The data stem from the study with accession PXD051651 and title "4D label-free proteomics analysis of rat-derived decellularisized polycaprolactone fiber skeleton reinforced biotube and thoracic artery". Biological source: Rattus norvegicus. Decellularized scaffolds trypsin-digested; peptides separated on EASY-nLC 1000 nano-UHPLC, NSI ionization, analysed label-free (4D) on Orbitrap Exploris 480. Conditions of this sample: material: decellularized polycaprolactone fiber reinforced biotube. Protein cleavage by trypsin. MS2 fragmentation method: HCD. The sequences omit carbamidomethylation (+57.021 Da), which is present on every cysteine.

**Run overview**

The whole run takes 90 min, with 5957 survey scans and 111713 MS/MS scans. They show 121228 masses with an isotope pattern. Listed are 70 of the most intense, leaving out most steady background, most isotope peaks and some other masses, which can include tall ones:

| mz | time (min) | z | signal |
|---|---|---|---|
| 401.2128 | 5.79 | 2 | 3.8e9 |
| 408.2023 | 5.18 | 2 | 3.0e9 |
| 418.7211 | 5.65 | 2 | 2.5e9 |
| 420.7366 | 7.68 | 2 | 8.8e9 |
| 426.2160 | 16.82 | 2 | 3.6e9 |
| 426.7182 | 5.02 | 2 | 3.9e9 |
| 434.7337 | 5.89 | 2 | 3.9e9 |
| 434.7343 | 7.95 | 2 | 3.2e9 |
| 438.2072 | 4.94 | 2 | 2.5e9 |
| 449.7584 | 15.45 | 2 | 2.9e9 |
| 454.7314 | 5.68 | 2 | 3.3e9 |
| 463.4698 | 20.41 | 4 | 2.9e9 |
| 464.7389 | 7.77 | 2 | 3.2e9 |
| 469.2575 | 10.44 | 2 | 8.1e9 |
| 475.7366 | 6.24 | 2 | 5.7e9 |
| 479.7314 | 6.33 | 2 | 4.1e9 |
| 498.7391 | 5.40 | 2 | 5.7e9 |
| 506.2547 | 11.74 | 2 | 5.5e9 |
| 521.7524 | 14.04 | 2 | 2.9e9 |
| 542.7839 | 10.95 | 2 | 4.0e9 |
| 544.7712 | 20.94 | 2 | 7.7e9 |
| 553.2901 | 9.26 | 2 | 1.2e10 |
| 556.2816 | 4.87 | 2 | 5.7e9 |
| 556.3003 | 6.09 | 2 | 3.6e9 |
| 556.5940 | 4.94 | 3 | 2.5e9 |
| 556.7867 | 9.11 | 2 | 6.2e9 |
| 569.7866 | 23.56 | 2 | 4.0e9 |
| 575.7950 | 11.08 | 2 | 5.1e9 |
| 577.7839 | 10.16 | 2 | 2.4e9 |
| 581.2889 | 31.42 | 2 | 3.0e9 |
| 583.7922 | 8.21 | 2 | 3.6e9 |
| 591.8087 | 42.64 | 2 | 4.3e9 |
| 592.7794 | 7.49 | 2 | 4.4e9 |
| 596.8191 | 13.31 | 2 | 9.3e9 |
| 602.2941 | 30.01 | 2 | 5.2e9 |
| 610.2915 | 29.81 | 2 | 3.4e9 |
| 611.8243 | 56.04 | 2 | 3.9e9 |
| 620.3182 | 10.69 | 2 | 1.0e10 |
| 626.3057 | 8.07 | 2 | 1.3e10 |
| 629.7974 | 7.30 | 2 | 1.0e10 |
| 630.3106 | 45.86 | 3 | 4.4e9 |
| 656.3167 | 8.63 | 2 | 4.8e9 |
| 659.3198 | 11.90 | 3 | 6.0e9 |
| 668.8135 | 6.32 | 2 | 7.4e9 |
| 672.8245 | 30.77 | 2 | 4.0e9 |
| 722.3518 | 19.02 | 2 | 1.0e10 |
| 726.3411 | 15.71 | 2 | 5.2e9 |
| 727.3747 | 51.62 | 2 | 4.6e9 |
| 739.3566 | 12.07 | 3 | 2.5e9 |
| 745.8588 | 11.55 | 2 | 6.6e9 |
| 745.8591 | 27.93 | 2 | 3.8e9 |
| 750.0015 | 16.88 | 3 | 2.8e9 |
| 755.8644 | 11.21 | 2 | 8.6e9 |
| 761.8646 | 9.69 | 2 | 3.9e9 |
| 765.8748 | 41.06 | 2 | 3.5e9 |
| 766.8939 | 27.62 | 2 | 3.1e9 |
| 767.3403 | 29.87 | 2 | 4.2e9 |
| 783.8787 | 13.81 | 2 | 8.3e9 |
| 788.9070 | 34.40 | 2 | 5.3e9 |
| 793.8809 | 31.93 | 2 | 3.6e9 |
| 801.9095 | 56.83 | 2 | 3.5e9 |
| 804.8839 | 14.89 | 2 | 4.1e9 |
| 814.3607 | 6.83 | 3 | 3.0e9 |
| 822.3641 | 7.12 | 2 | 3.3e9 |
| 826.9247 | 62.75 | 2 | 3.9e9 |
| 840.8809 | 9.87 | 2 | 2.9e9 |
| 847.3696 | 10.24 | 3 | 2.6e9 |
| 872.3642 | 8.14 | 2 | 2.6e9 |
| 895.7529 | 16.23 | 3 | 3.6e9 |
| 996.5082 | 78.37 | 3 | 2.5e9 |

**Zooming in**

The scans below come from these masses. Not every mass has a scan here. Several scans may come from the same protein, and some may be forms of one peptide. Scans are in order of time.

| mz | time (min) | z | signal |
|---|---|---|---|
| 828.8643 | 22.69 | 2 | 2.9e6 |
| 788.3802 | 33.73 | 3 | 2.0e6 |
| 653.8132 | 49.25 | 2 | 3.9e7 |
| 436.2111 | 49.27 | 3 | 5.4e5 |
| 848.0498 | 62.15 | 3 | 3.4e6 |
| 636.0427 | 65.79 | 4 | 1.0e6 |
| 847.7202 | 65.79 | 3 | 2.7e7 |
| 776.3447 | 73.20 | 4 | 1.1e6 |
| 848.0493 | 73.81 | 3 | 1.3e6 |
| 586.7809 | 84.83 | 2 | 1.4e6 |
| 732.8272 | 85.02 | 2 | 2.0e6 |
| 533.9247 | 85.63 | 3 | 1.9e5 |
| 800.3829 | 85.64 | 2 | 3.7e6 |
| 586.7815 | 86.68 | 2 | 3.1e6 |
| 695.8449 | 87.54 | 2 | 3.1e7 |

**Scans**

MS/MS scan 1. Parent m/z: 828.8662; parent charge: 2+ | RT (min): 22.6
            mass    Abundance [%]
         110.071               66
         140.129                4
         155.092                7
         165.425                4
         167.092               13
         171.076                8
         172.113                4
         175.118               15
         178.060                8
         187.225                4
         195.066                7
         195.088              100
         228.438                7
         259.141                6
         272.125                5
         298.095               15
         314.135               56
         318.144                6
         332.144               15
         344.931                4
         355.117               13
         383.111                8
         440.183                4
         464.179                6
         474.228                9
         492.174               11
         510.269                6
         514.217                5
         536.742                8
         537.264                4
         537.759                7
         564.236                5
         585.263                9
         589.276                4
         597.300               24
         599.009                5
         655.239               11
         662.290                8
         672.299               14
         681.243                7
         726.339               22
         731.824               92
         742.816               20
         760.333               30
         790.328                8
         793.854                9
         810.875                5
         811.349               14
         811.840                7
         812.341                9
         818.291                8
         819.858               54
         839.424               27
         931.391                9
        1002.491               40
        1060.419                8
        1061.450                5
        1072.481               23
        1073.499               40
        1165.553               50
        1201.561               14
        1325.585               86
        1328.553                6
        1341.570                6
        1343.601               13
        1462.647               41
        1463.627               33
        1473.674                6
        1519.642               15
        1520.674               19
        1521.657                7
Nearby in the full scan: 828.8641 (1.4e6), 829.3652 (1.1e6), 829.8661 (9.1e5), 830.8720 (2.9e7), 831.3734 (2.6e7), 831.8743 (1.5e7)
Top hit: HGHCYYIESSFTR
Probability correct: 0.99
From: Macrophage mannose receptor 1 (Mrc1, D3ZD31)
Labelled peaks: [(195.09, "b2"), (731.82, "y11++"), (1325.59, "y10"), (110.07, "H immonium"), (314.14, "b3-H2O"), (819.86, "p-H2O++"), (1165.55, "y9"), (1462.65, "y11"), (1002.49, "y8"), (760.33, "y12++"), (839.42, "y7"), (597.30, "y5"), (726.34, "y6"), (298.10, "internal HC"), (1519.64, "y12"), (175.12, "y1"), (332.14, "b3"), (355.12, "internal GHC"), (167.09, "a2"), (492.17, "b4"), (655.24, "b5"), (931.39, "b7"), (1060.42, "b8"), (818.29, "b6"), (464.18, "a4"), (259.14, "y2-NH3"), (510.27, "y4")]

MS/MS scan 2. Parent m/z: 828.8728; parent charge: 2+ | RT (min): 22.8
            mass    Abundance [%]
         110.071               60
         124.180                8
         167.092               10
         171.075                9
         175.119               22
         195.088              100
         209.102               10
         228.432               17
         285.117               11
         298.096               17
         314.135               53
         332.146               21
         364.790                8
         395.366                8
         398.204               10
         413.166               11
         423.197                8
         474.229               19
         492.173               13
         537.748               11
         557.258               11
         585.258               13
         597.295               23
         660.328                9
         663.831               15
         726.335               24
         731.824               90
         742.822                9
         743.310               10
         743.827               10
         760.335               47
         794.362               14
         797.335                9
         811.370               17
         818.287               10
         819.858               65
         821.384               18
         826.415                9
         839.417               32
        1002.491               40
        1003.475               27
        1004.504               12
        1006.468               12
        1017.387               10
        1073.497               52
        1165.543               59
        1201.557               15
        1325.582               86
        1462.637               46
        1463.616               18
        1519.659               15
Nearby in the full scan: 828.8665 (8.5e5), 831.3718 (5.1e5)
The same precursor as scan 1 and at about the same time. The peaks in common include that scan's y7, y8, y9, y10, y11, y11++, y12 and y12++.
Top hit: HGHCYYIESSFTR
Probability correct: 0.90
From: Macrophage mannose receptor 1 (Mrc1, D3ZD31)
Labelled peaks: [(195.09, "b2"), (731.82, "y11++"), (1325.58, "y10"), (819.86, "p-H2O++"), (110.07, "H immonium"), (1165.54, "y9"), (314.14, "b3-H2O"), (760.34, "y12++"), (1462.64, "y11"), (1002.49, "y8"), (839.42, "y7"), (726.34, "y6"), (597.30, "y5"), (175.12, "y1"), (332.15, "b3"), (298.10, "internal HC"), (1519.66, "y12"), (492.17, "b4"), (167.09, "a2")]

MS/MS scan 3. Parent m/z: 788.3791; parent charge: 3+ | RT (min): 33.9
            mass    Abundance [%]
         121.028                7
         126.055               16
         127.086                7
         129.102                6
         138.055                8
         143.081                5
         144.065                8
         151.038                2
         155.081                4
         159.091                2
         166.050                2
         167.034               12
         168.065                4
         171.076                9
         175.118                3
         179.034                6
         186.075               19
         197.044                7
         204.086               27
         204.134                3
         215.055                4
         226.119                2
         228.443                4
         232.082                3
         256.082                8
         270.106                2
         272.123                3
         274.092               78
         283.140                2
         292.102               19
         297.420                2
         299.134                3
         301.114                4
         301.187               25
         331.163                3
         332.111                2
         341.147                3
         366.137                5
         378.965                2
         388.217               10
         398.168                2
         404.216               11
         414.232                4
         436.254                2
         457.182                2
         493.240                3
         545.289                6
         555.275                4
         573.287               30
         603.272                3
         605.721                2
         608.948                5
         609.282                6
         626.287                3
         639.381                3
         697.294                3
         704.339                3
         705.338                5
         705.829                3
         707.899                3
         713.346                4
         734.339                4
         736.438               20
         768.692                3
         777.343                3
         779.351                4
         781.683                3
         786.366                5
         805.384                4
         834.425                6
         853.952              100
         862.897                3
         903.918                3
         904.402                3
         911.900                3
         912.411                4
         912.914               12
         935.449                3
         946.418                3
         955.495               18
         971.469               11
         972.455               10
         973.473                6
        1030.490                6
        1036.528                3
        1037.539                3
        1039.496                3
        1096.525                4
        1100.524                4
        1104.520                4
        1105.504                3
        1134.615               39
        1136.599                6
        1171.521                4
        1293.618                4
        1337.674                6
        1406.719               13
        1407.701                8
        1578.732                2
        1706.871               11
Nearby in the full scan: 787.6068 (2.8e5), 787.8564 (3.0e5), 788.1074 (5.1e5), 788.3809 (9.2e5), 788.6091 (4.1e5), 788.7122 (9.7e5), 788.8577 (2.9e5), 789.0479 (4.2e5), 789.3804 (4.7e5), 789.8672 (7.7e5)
Top hit: KSDEIPATEPPQLPGK + O-linked sugar of composition HexNAc1Hex1NeuAc1 (+656.228 Da) (site open)
Probability correct: 0.90
From: Macrophage mannose receptor 1 (Mrc1, D3ZD31)
Labelled peaks: [(853.95, "Y0++"), (274.09, "NeuAc-H2O"), (1134.62, "y11"), (573.29, "b5"), (204.09, "HexNAc"), (301.19, "y3"), (736.44, "y7"), (292.10, "NeuAc"), (186.08, "HexNAc-H2O"), (955.50, "Y1++"), (1406.72, "b13"), (971.47, "b9"), (144.07, "HexNAc fragment"), (138.06, "HexNAc fragment"), (127.09, "internal PG-CO"), (129.10, "y1-H2O"), (366.14, "HexHexNAc"), (1293.62, "b12"), (168.07, "HexNAc-2H2O"), (155.08, "internal PG"), (555.28, "b5-H2O"), (204.13, "y2"), (639.38, "y6"), (331.16, "b3"), (332.11, "internal SDE"), (436.25, "internal PPQL"), (226.12, "internal PQ")]

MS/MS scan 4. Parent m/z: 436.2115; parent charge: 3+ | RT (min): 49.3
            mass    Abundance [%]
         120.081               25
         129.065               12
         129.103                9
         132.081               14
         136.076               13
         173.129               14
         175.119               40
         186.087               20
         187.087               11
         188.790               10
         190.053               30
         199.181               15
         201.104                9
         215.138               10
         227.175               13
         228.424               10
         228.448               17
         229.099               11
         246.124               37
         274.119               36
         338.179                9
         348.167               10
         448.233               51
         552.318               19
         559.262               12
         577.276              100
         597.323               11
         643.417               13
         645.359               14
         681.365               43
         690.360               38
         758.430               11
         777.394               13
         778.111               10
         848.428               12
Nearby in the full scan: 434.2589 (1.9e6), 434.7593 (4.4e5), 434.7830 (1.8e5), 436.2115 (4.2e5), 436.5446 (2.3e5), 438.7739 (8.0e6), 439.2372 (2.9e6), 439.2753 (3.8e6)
Top hit: SWGQASLECLR
Probability correct: 0.99
From: Macrophage mannose receptor 1 (Mrc1, D3ZD31)
Labelled peaks: [(577.28, "y4"), (448.23, "y3"), (175.12, "y1"), (690.36, "y5"), (246.12, "a2"), (274.12, "b2"), (186.09, "internal GQ"), (777.39, "y6"), (848.43, "y7"), (559.26, "y4-H2O")]

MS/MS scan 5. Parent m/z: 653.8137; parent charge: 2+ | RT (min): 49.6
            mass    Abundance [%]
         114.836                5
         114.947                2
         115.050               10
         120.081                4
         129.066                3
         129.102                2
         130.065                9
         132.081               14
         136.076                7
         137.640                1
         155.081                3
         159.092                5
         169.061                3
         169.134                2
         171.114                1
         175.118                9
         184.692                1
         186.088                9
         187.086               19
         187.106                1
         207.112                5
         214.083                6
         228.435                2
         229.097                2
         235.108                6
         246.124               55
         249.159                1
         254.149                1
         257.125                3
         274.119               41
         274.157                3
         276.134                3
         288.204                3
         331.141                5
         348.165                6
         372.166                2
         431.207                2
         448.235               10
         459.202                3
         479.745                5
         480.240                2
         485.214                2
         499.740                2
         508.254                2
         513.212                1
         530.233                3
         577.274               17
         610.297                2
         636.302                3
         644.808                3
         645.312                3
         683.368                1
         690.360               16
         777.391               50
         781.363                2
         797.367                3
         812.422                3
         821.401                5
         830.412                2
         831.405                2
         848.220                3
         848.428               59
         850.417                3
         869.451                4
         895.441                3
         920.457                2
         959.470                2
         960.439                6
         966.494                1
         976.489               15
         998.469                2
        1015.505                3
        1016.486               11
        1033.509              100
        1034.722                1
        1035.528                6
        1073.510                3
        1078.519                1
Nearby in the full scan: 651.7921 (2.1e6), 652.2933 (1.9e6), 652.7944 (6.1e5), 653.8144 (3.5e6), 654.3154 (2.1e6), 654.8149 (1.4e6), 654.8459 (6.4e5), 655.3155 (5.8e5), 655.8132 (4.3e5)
Same neutral mass as scan 4, at another charge and at about the same time. Shared peaks include scan 4's b2, y1, y3, y4, y5, y6 and y7.
Top hit: SWGQASLECLR
Probability correct: 0.99
From: Macrophage mannose receptor 1 (Mrc1, D3ZD31)
Labelled peaks: [(1033.51, "y9"), (848.43, "y7"), (246.12, "a2"), (777.39, "y6"), (274.12, "b2"), (577.27, "y4"), (690.36, "y5"), (976.49, "y8"), (1016.49, "y9-NH3"), (448.24, "y3"), (186.09, "internal GQ"), (175.12, "y1"), (479.75, "y8-H2O++"), (159.09, "W immonium"), (331.14, "b3"), (1015.51, "y9-H2O"), (645.31, "p-H2O++ M+1"), (459.20, "b4"), (644.81, "p-H2O++"), (288.20, "y2"), (530.23, "b5"), (257.13, "internal GQA"), (610.30, "y10++"), (431.21, "y3-NH3"), (372.17, "internal WGQ"), (480.24, "y8-NH3++"), (830.41, "y7-H2O"), (959.47, "y8-NH3"), (508.25, "y9-H2O++"), (831.41, "y7-NH3"), (513.21, "b5-NH3")]

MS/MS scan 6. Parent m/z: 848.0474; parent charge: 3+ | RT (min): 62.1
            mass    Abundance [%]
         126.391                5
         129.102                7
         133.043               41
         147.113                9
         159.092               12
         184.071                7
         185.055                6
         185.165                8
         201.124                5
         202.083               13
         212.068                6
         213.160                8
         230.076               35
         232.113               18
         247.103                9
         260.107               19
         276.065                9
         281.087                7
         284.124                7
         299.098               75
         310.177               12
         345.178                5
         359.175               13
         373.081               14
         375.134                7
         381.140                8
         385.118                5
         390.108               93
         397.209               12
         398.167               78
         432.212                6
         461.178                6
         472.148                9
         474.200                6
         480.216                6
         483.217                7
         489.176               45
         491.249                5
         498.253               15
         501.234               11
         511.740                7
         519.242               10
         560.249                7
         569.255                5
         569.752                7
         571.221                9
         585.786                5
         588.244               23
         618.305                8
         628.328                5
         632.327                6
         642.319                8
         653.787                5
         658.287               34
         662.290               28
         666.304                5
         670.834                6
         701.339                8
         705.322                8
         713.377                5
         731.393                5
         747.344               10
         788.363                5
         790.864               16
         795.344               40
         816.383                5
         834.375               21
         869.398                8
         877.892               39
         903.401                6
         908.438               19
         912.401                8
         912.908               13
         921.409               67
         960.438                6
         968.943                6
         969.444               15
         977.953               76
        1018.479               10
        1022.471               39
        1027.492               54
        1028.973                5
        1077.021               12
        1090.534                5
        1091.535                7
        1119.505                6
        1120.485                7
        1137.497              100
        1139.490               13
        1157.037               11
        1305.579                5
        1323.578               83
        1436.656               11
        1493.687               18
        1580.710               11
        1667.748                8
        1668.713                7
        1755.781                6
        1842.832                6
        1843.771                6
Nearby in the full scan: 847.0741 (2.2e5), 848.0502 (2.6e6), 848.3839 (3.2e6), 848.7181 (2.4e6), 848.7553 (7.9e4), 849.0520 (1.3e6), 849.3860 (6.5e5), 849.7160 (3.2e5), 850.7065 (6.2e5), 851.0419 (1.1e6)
Top hit: NDCVVLSSSSGLWN(+0.98)NIHCTSYK
Probability correct: 0.99
From: Macrophage mannose receptor 1 (Mrc1, D3ZD31)
Labelled peaks: [(1137.50, "y9"), (390.11, "b3"), (1323.58, "y10"), (977.95, "y17++"), (921.41, "y16++"), (1027.49, "y18++"), (489.18, "b4"), (133.04, "C(cam) immonium"), (795.34, "y6"), (877.89, "y15++"), (1022.47, "y8"), (230.08, "b2"), (658.29, "y5"), (662.29, "y10++"), (588.24, "b5"), (834.38, "y14++"), (908.44, "y7"), (260.11, "internal CV"), (232.11, "internal CV-CO"), (1493.69, "y12"), (790.86, "y13++"), (498.25, "y4"), (969.44, "y17-NH3++"), (373.08, "b3-NH3"), (359.18, "internal CVV"), (202.08, "a2"), (912.91, "y16-H2O++ M+1"), (159.09, "W immonium"), (1077.02, "y19++"), (310.18, "y2"), (397.21, "y3"), (1580.71, "y13"), (1157.04, "y20++"), (1436.66, "y11"), (1018.48, "y18-H2O++"), (747.34, "y12++"), (276.07, "internal DC"), (472.15, "b4-NH3"), (571.22, "b5-NH3"), (147.11, "y1"), (185.17, "internal VL-CO"), (213.16, "internal VL"), (912.40, "y16-H2O++"), (1667.75, "y14"), (129.10, "y1-H2O"), (569.75, "y9++ M+1"), (560.25, "y9-H2O++"), (375.13, "internal DCV"), (511.74, "y8++"), (968.94, "y17-H2O++"), (474.20, "internal DCVV"), (212.07, "b2-H2O"), (461.18, "a4"), (480.22, "internal N(+0.98)NIH"), (569.26, "y9++"), (345.18, "internal SSGL"), (1305.58, "y10-H2O"), (788.36, "b7"), (653.79, "y10-NH3++"), (201.12, "internal LS")]

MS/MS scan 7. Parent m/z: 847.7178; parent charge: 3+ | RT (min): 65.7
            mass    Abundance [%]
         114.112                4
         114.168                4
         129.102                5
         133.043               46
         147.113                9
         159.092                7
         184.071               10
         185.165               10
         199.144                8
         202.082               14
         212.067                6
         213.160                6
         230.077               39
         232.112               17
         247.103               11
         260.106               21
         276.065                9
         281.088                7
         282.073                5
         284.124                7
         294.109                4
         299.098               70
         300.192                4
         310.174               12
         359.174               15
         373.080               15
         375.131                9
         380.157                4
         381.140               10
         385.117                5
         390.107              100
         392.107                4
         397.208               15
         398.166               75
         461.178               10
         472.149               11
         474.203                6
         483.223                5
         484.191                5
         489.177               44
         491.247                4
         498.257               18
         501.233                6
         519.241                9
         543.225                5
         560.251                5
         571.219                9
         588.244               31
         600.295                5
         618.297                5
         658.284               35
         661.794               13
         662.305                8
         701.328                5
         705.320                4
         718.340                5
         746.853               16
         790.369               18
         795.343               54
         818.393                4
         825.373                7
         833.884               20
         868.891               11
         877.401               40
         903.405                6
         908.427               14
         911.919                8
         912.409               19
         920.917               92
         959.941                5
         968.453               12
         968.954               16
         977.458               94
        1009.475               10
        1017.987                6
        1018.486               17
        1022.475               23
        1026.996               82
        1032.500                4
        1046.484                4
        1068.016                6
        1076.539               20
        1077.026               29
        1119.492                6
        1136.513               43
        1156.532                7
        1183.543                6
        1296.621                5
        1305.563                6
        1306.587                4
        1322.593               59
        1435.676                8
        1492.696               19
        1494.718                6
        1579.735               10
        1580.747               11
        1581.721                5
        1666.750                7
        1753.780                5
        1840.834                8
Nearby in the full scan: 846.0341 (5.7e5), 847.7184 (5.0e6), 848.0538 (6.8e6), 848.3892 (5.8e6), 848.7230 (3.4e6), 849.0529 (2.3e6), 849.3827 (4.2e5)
Against scan 6, the neutral mass is about 0.99 Da lighter. The peaks in common include scan 6's y1, y2, y3, y4, y5, y6, y7 and y8. Shifted by that mass, divided by the ion's charge: scan 6's y9 to 1136.51, y10 to 1322.59, y10++ to 661.79, y11 to 1435.68, y12 to 1492.70.
Top hit: NDCVVLSSSSGLWNNIHCTSYK
Probability correct: 0.99
From: Macrophage mannose receptor 1 (Mrc1, D3ZD31)
Labelled peaks: [(390.11, "b3"), (977.46, "y17++"), (920.92, "y16++"), (1027.00, "y18++"), (1322.59, "y10"), (795.34, "y6"), (133.04, "C(cam) immonium"), (489.18, "b4"), (1136.51, "y9"), (877.40, "y15++"), (230.08, "b2"), (658.28, "y5"), (588.24, "b5"), (1022.48, "y8"), (260.11, "internal CV"), (833.88, "y14++"), (1492.70, "y12"), (912.41, "y16-NH3++"), (498.26, "y4"), (790.37, "y13++"), (1018.49, "y18-NH3++"), (232.11, "internal CV-CO"), (968.95, "y17-NH3++"), (746.85, "y12++"), (397.21, "y3"), (359.17, "internal CVV"), (373.08, "b3-NH3"), (908.43, "y7"), (202.08, "a2"), (661.79, "y10++"), (310.17, "y2"), (968.45, "y17-H2O++"), (868.89, "y15-NH3++"), (472.15, "b4-NH3"), (1580.75, "y13 M+1"), (1579.74, "y13"), (185.17, "internal VL-CO"), (461.18, "a4"), (375.13, "internal DCV"), (147.11, "y1"), (276.07, "internal DC"), (571.22, "b5-NH3"), (911.92, "y16-H2O++"), (1435.68, "y11"), (1840.83, "y16"), (199.14, "internal VV"), (1156.53, "y20++"), (825.37, "y14-NH3++"), (1666.75, "y14"), (159.09, "W immonium"), (212.07, "b2-H2O"), (1305.56, "y10-NH3"), (213.16, "internal VL"), (1017.99, "y18-H2O++"), (1119.49, "y9-NH3"), (474.20, "internal DCVV"), (1068.02, "y19-NH3++"), (129.10, "y1-H2O"), (1753.78, "y15"), (701.33, "b6"), (718.34, "y11++"), (560.25, "y9-NH3++"), (300.19, "internal VLS")]

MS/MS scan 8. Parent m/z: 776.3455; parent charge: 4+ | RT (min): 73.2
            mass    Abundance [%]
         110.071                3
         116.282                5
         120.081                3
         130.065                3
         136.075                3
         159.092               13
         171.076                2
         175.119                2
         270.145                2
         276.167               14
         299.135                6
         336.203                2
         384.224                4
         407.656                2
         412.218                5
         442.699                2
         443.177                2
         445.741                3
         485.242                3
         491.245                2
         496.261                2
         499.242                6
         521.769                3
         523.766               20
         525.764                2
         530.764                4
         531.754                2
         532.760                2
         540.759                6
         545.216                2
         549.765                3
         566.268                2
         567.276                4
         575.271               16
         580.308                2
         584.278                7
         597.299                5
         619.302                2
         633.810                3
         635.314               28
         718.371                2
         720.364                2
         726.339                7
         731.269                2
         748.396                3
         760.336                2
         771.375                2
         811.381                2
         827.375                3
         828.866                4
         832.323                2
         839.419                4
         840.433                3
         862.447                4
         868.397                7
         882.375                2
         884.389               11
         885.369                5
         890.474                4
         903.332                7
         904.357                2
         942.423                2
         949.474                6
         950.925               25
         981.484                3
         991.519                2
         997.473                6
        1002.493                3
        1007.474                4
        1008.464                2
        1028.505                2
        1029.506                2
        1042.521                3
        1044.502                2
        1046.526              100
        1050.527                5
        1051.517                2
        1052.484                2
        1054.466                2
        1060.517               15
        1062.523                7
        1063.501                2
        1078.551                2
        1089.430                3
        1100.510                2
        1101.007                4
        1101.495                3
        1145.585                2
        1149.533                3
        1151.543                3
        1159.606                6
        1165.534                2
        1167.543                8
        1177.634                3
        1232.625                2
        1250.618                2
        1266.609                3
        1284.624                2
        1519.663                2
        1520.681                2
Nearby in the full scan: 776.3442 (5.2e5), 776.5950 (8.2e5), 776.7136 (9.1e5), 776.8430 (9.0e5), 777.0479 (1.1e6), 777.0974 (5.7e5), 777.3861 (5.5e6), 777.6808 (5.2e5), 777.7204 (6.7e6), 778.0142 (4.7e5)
Compared with scan 2, the neutral mass is about 1445.62 Da heavier. Recurring here: scan 2's y1, y5, y6, y7, y8, y12 and y12++.
Top hit: CPESEQTAWIPFHGHCYYIESSFTR
Probability correct: 0.99
From: Macrophage mannose receptor 1 (Mrc1, D3ZD31)
Labelled peaks: [(950.93, "y15++"), (276.17, "y2"), (159.09, "W immonium"), (726.34, "y6"), (597.30, "y5"), (828.87, "y13++"), (1101.01, "y17++ M+1"), (839.42, "y7"), (1007.47, "y16++"), (120.08, "F immonium"), (136.08, "Y immonium"), (110.07, "H immonium"), (1002.49, "y8"), (1089.43, "b9"), (731.27, "b6"), (1100.51, "y17++"), (175.12, "y1"), (832.32, "b7"), (942.42, "y15-NH3++"), (760.34, "y12++"), (1519.66, "y12")]

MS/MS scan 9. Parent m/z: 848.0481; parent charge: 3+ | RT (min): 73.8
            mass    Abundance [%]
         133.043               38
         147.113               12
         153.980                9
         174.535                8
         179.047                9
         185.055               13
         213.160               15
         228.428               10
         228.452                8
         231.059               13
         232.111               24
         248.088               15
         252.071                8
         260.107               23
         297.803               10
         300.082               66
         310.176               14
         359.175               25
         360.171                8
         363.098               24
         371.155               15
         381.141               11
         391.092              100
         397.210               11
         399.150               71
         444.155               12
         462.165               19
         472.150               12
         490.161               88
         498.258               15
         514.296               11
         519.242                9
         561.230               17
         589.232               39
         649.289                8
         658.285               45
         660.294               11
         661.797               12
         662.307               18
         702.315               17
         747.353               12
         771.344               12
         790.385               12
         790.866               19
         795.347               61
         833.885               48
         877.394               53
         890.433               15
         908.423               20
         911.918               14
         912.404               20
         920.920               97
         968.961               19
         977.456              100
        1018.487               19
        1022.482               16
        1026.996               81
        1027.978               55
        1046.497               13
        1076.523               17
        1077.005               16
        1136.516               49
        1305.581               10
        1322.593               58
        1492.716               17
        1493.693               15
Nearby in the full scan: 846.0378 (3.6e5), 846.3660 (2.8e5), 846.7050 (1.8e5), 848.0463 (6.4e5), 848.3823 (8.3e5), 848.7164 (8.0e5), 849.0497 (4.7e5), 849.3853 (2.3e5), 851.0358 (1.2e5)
Same precursor as scan 6, but 12 min later. A modification may sit on another residue here, which would move the fragments between the two sites. Shared peaks include scan 6's y1, y2, y3, y4, y5, y6, y7 and y8.
Top hit: N(+0.98)DCVVLSSSSGLWNNIHCTSYK
Probability correct: 0.98
From: Macrophage mannose receptor 1 (Mrc1, D3ZD31)
Labelled peaks: [(977.46, "y17++"), (391.09, "b3"), (920.92, "y16++"), (490.16, "b4"), (1027.00, "y18++"), (795.35, "y6"), (1322.59, "y10"), (877.39, "y15++"), (1136.52, "y9"), (833.89, "y14++"), (658.29, "y5"), (589.23, "b5"), (133.04, "C(cam) immonium"), (359.18, "internal CVV"), (363.10, "a3"), (232.11, "internal CV-CO"), (260.11, "internal CV"), (908.42, "y7"), (912.40, "y16-NH3++"), (968.96, "y17-NH3++"), (462.17, "a4"), (1018.49, "y18-NH3++"), (702.32, "b6"), (1076.52, "y19++"), (1492.72, "y12"), (1022.48, "y8"), (498.26, "y4"), (890.43, "y7-H2O"), (213.16, "internal VL"), (310.18, "y2"), (911.92, "y16-H2O++"), (231.06, "b2"), (147.11, "y1"), (661.80, "y10++"), (790.39, "y13++"), (472.15, "b4-H2O"), (771.34, "b7-H2O"), (397.21, "y3"), (1305.58, "y10-NH3")]

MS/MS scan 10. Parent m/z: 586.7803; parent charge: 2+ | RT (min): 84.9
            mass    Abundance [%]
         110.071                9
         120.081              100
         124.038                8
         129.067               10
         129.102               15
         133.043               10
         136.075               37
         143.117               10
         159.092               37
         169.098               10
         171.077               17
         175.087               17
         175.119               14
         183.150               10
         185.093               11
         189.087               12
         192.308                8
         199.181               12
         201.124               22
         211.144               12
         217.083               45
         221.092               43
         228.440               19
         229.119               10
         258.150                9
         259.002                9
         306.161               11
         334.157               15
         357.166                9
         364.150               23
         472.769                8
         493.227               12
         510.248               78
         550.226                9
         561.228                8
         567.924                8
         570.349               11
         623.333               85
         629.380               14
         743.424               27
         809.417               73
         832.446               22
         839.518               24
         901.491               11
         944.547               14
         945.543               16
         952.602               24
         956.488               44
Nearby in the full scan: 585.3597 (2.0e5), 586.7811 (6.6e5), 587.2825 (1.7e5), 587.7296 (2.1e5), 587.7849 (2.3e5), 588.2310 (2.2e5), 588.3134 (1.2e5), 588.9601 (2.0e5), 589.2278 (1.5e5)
Top hit: TN(+0.98)FWIGMFR
Probability correct: 0.95
From: Macrophage mannose receptor 1 (Mrc1, D3ZD31)
Labelled peaks: [(120.08, "F immonium"), (623.33, "y5"), (510.25, "y4"), (809.42, "y6"), (217.08, "b2"), (956.49, "y7"), (159.09, "W immonium"), (364.15, "b3"), (334.16, "internal FW"), (175.12, "y1"), (493.23, "y4-NH3"), (189.09, "a2"), (306.16, "internal FW-CO"), (550.23, "b4")]

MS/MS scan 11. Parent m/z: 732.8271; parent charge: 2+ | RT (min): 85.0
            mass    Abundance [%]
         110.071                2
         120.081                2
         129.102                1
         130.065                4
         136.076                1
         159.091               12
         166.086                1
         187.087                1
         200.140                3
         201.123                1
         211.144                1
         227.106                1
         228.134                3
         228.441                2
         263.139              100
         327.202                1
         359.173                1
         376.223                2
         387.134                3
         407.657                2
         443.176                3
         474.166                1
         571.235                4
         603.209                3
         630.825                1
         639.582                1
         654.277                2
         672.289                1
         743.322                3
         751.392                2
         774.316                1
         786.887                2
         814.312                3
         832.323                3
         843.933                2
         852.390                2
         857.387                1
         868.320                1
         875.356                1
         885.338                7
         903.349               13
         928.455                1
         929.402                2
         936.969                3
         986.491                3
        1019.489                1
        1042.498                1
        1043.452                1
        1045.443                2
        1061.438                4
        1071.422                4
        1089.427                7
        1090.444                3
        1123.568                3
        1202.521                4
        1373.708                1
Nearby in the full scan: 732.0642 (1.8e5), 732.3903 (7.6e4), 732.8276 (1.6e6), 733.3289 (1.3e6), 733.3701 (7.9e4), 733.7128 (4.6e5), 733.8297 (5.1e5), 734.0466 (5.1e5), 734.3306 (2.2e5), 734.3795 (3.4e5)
Top hit: CPESEQTAWIPF
Probability correct: 0.99
From: Macrophage mannose receptor 1 (Mrc1, D3ZD31)
Labelled peaks: [(263.14, "y2"), (903.35, "b8"), (159.09, "W immonium"), (1089.43, "b9"), (885.34, "b8-H2O"), (1202.52, "b10"), (571.24, "internal PESEQ"), (1071.42, "b9-H2O"), (1061.44, "a9"), (443.18, "internal PESE"), (603.21, "b5"), (832.32, "b7"), (387.13, "b3"), (814.31, "b7-H2O"), (376.22, "y3"), (120.08, "F immonium"), (875.36, "a8"), (474.17, "b4"), (166.09, "y1"), (359.17, "internal TAW"), (672.29, "internal PESEQT"), (211.14, "internal IP")]

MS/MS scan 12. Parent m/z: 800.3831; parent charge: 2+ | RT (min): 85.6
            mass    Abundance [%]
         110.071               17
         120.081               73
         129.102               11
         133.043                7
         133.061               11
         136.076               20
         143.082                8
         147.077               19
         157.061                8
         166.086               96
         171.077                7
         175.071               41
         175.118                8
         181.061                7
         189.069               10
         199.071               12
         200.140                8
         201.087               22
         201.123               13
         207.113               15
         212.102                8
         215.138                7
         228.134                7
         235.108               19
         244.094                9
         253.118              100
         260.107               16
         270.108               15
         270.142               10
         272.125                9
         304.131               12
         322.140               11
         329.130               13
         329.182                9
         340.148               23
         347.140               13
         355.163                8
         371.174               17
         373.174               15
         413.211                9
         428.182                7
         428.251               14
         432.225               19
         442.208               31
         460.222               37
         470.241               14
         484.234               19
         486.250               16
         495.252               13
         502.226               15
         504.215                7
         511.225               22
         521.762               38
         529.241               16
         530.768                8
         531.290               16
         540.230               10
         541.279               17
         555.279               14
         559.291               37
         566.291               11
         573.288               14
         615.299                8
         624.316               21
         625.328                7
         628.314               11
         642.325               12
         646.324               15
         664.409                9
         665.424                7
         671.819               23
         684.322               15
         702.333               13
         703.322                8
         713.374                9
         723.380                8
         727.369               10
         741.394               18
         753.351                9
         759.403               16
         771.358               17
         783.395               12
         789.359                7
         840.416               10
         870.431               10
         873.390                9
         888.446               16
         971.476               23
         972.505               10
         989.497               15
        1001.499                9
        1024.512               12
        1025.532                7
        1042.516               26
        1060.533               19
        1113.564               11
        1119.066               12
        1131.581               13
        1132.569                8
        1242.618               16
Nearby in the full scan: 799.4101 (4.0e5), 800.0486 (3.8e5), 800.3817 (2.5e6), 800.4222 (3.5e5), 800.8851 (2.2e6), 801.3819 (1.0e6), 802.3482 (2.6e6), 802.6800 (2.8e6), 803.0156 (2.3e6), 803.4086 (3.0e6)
Top hit: MGASLVSIETAAESSF
Probability correct: 0.99
From: Macrophage mannose receptor 1 (Mrc1, D3ZD31)
Labelled peaks: [(253.12, "y2"), (166.09, "y1"), (120.08, "F immonium"), (175.07, "internal SS"), (460.22, "b5"), (559.29, "b6"), (442.21, "b5-H2O"), (1042.52, "b11-H2O"), (340.15, "y3"), (201.09, "internal AE"), (1060.53, "b11"), (432.23, "a5"), (147.08, "internal SS-CO"), (235.11, "y2-H2O"), (741.39, "b8-H2O"), (541.28, "b6-H2O"), (759.40, "b8"), (888.45, "b9"), (260.11, "b3"), (373.17, "internal ETAA"), (989.50, "b10"), (646.32, "b7"), (1131.58, "b12"), (347.14, "b4"), (329.13, "b4-H2O"), (201.12, "internal SL"), (1113.56, "b12-H2O"), (322.14, "y3-H2O"), (628.31, "b7-H2O"), (540.23, "y5"), (189.07, "b2"), (870.43, "b9-H2O"), (272.13, "internal AAE"), (329.18, "internal GASL"), (157.06, "internal SS-H2O"), (143.08, "internal AA")]

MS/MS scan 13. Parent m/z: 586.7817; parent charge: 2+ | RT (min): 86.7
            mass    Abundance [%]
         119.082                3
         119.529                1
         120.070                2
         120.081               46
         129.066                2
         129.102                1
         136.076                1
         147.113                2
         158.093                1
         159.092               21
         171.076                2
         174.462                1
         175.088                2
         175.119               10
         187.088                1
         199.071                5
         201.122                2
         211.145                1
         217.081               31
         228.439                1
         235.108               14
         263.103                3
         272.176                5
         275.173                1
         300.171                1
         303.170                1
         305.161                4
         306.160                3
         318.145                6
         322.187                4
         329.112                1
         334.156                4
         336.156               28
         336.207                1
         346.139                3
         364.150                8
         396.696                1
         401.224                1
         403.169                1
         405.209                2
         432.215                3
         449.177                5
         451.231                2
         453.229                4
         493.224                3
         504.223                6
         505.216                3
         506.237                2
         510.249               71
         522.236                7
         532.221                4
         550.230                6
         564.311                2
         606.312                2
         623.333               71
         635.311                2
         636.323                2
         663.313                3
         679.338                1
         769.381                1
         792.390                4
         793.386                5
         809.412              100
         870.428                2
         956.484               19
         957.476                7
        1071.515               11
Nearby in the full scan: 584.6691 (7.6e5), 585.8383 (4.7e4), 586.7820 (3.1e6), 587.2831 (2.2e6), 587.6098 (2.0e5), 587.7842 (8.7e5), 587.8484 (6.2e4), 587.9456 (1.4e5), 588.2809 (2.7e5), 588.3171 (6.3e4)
Same precursor as scan 10, but 2 min later. Shared peaks include scan 10's b2, b3, b4, y1, y4, y5, y6 and y7.
Top hit: TN(+0.98)FWIGMFR
Probability correct: 0.99
From: Macrophage mannose receptor 1 (Mrc1, D3ZD31)
Labelled peaks: [(809.41, "y6"), (510.25, "y4"), (623.33, "y5"), (120.08, "F immonium"), (217.08, "b2"), (336.16, "a3"), (159.09, "W immonium"), (956.48, "y7"), (235.11, "internal N(+0.98)F-CO"), (1071.52, "y8"), (175.12, "y1"), (364.15, "b3"), (522.24, "a4"), (550.23, "b4"), (272.18, "internal WI-CO"), (199.07, "b2-H2O"), (322.19, "y2"), (453.23, "y3"), (532.22, "b4-H2O"), (305.16, "y2-NH3"), (334.16, "internal FW"), (792.39, "y6-NH3"), (493.22, "y4-NH3"), (263.10, "internal N(+0.98)F"), (663.31, "b5"), (346.14, "b3-H2O"), (306.16, "internal FW-CO"), (405.21, "y6++"), (606.31, "y5-NH3"), (396.70, "y6-NH3++"), (300.17, "internal WI"), (158.09, "y1-NH3")]

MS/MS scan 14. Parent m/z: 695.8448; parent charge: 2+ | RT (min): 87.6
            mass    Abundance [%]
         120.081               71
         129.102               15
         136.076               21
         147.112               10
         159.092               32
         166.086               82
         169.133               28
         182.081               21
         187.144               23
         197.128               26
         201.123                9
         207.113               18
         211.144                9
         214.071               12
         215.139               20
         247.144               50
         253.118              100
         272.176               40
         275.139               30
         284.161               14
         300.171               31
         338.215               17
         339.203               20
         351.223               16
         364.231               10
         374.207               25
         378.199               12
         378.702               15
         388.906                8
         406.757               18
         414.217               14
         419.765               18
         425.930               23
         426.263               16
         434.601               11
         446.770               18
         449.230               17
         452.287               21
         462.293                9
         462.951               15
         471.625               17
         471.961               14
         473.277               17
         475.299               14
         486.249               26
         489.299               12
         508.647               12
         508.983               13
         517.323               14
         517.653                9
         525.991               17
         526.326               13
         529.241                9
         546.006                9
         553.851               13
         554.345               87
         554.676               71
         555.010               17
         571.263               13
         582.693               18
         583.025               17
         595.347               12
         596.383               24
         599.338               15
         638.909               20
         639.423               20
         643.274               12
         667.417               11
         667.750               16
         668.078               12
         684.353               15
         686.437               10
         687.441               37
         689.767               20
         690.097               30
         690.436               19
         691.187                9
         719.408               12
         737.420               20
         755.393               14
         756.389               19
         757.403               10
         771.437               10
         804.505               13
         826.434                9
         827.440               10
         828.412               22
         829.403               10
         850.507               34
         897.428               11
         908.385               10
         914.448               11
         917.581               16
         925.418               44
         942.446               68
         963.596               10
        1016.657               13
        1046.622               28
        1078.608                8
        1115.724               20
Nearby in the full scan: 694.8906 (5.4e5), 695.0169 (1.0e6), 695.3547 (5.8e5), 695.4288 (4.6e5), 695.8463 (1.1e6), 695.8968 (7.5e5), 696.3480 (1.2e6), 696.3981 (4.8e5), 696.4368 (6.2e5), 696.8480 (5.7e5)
Top hit: WLWLNDNPVSF
Probability correct: 0.99
From: Macrophage mannose receptor 1 (Mrc1, D3ZD31)
Labelled peaks: [(253.12, "y2"), (166.09, "y1"), (120.08, "F immonium"), (942.45, "b7"), (925.42, "b7-NH3"), (272.18, "a2"), (159.09, "W immonium"), (300.17, "b2"), (486.25, "b3"), (599.34, "b4"), (284.16, "internal PVS"), (914.45, "a7"), (529.24, "internal WLND")]

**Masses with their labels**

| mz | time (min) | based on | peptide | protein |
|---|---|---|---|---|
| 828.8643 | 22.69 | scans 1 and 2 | HGHCYYIESSFTR | Mrc1 |
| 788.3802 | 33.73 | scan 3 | KSDEIPATEPPQLPGK with O-linked sugar of composition HexNAc1Hex1NeuAc1 (+656.228 Da); the site is not settled | Mrc1 |
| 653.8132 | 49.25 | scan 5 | SWGQASLECLR | Mrc1 |
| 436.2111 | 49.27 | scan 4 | SWGQASLECLR | Mrc1 |
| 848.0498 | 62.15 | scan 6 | NDCVVLSSSSGLWN(+0.98)NIHCTSYK | Mrc1 |
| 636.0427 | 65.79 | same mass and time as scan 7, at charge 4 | NDCVVLSSSSGLWNNIHCTSYK | Mrc1 |
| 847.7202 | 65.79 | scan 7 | NDCVVLSSSSGLWNNIHCTSYK | Mrc1 |
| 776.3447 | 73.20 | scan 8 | CPESEQTAWIPFHGHCYYIESSFTR | Mrc1 |
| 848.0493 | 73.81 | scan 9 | N(+0.98)DCVVLSSSSGLWNNIHCTSYK | Mrc1 |
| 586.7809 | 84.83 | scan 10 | TN(+0.98)FWIGMFR | Mrc1 |
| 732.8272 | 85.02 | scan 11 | CPESEQTAWIPF | Mrc1 |
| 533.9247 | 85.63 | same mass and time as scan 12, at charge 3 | MGASLVSIETAAESSF | Mrc1 |
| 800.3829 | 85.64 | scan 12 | MGASLVSIETAAESSF | Mrc1 |
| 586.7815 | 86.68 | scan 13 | TN(+0.98)FWIGMFR | Mrc1 |
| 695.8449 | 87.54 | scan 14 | WLWLNDNPVSF | Mrc1 |

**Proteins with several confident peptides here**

- Scans 1, 2, 3, 4, 5, 6, 7, 8, 9, 10, 11, 12, 13 and 14: 9 peptides of Macrophage mannose receptor 1 (Mrc1, D3ZD31). These scans cover residues 1220-1287, 1299-1307, 1313-1323 and 1336-1357 of its 1463 residues.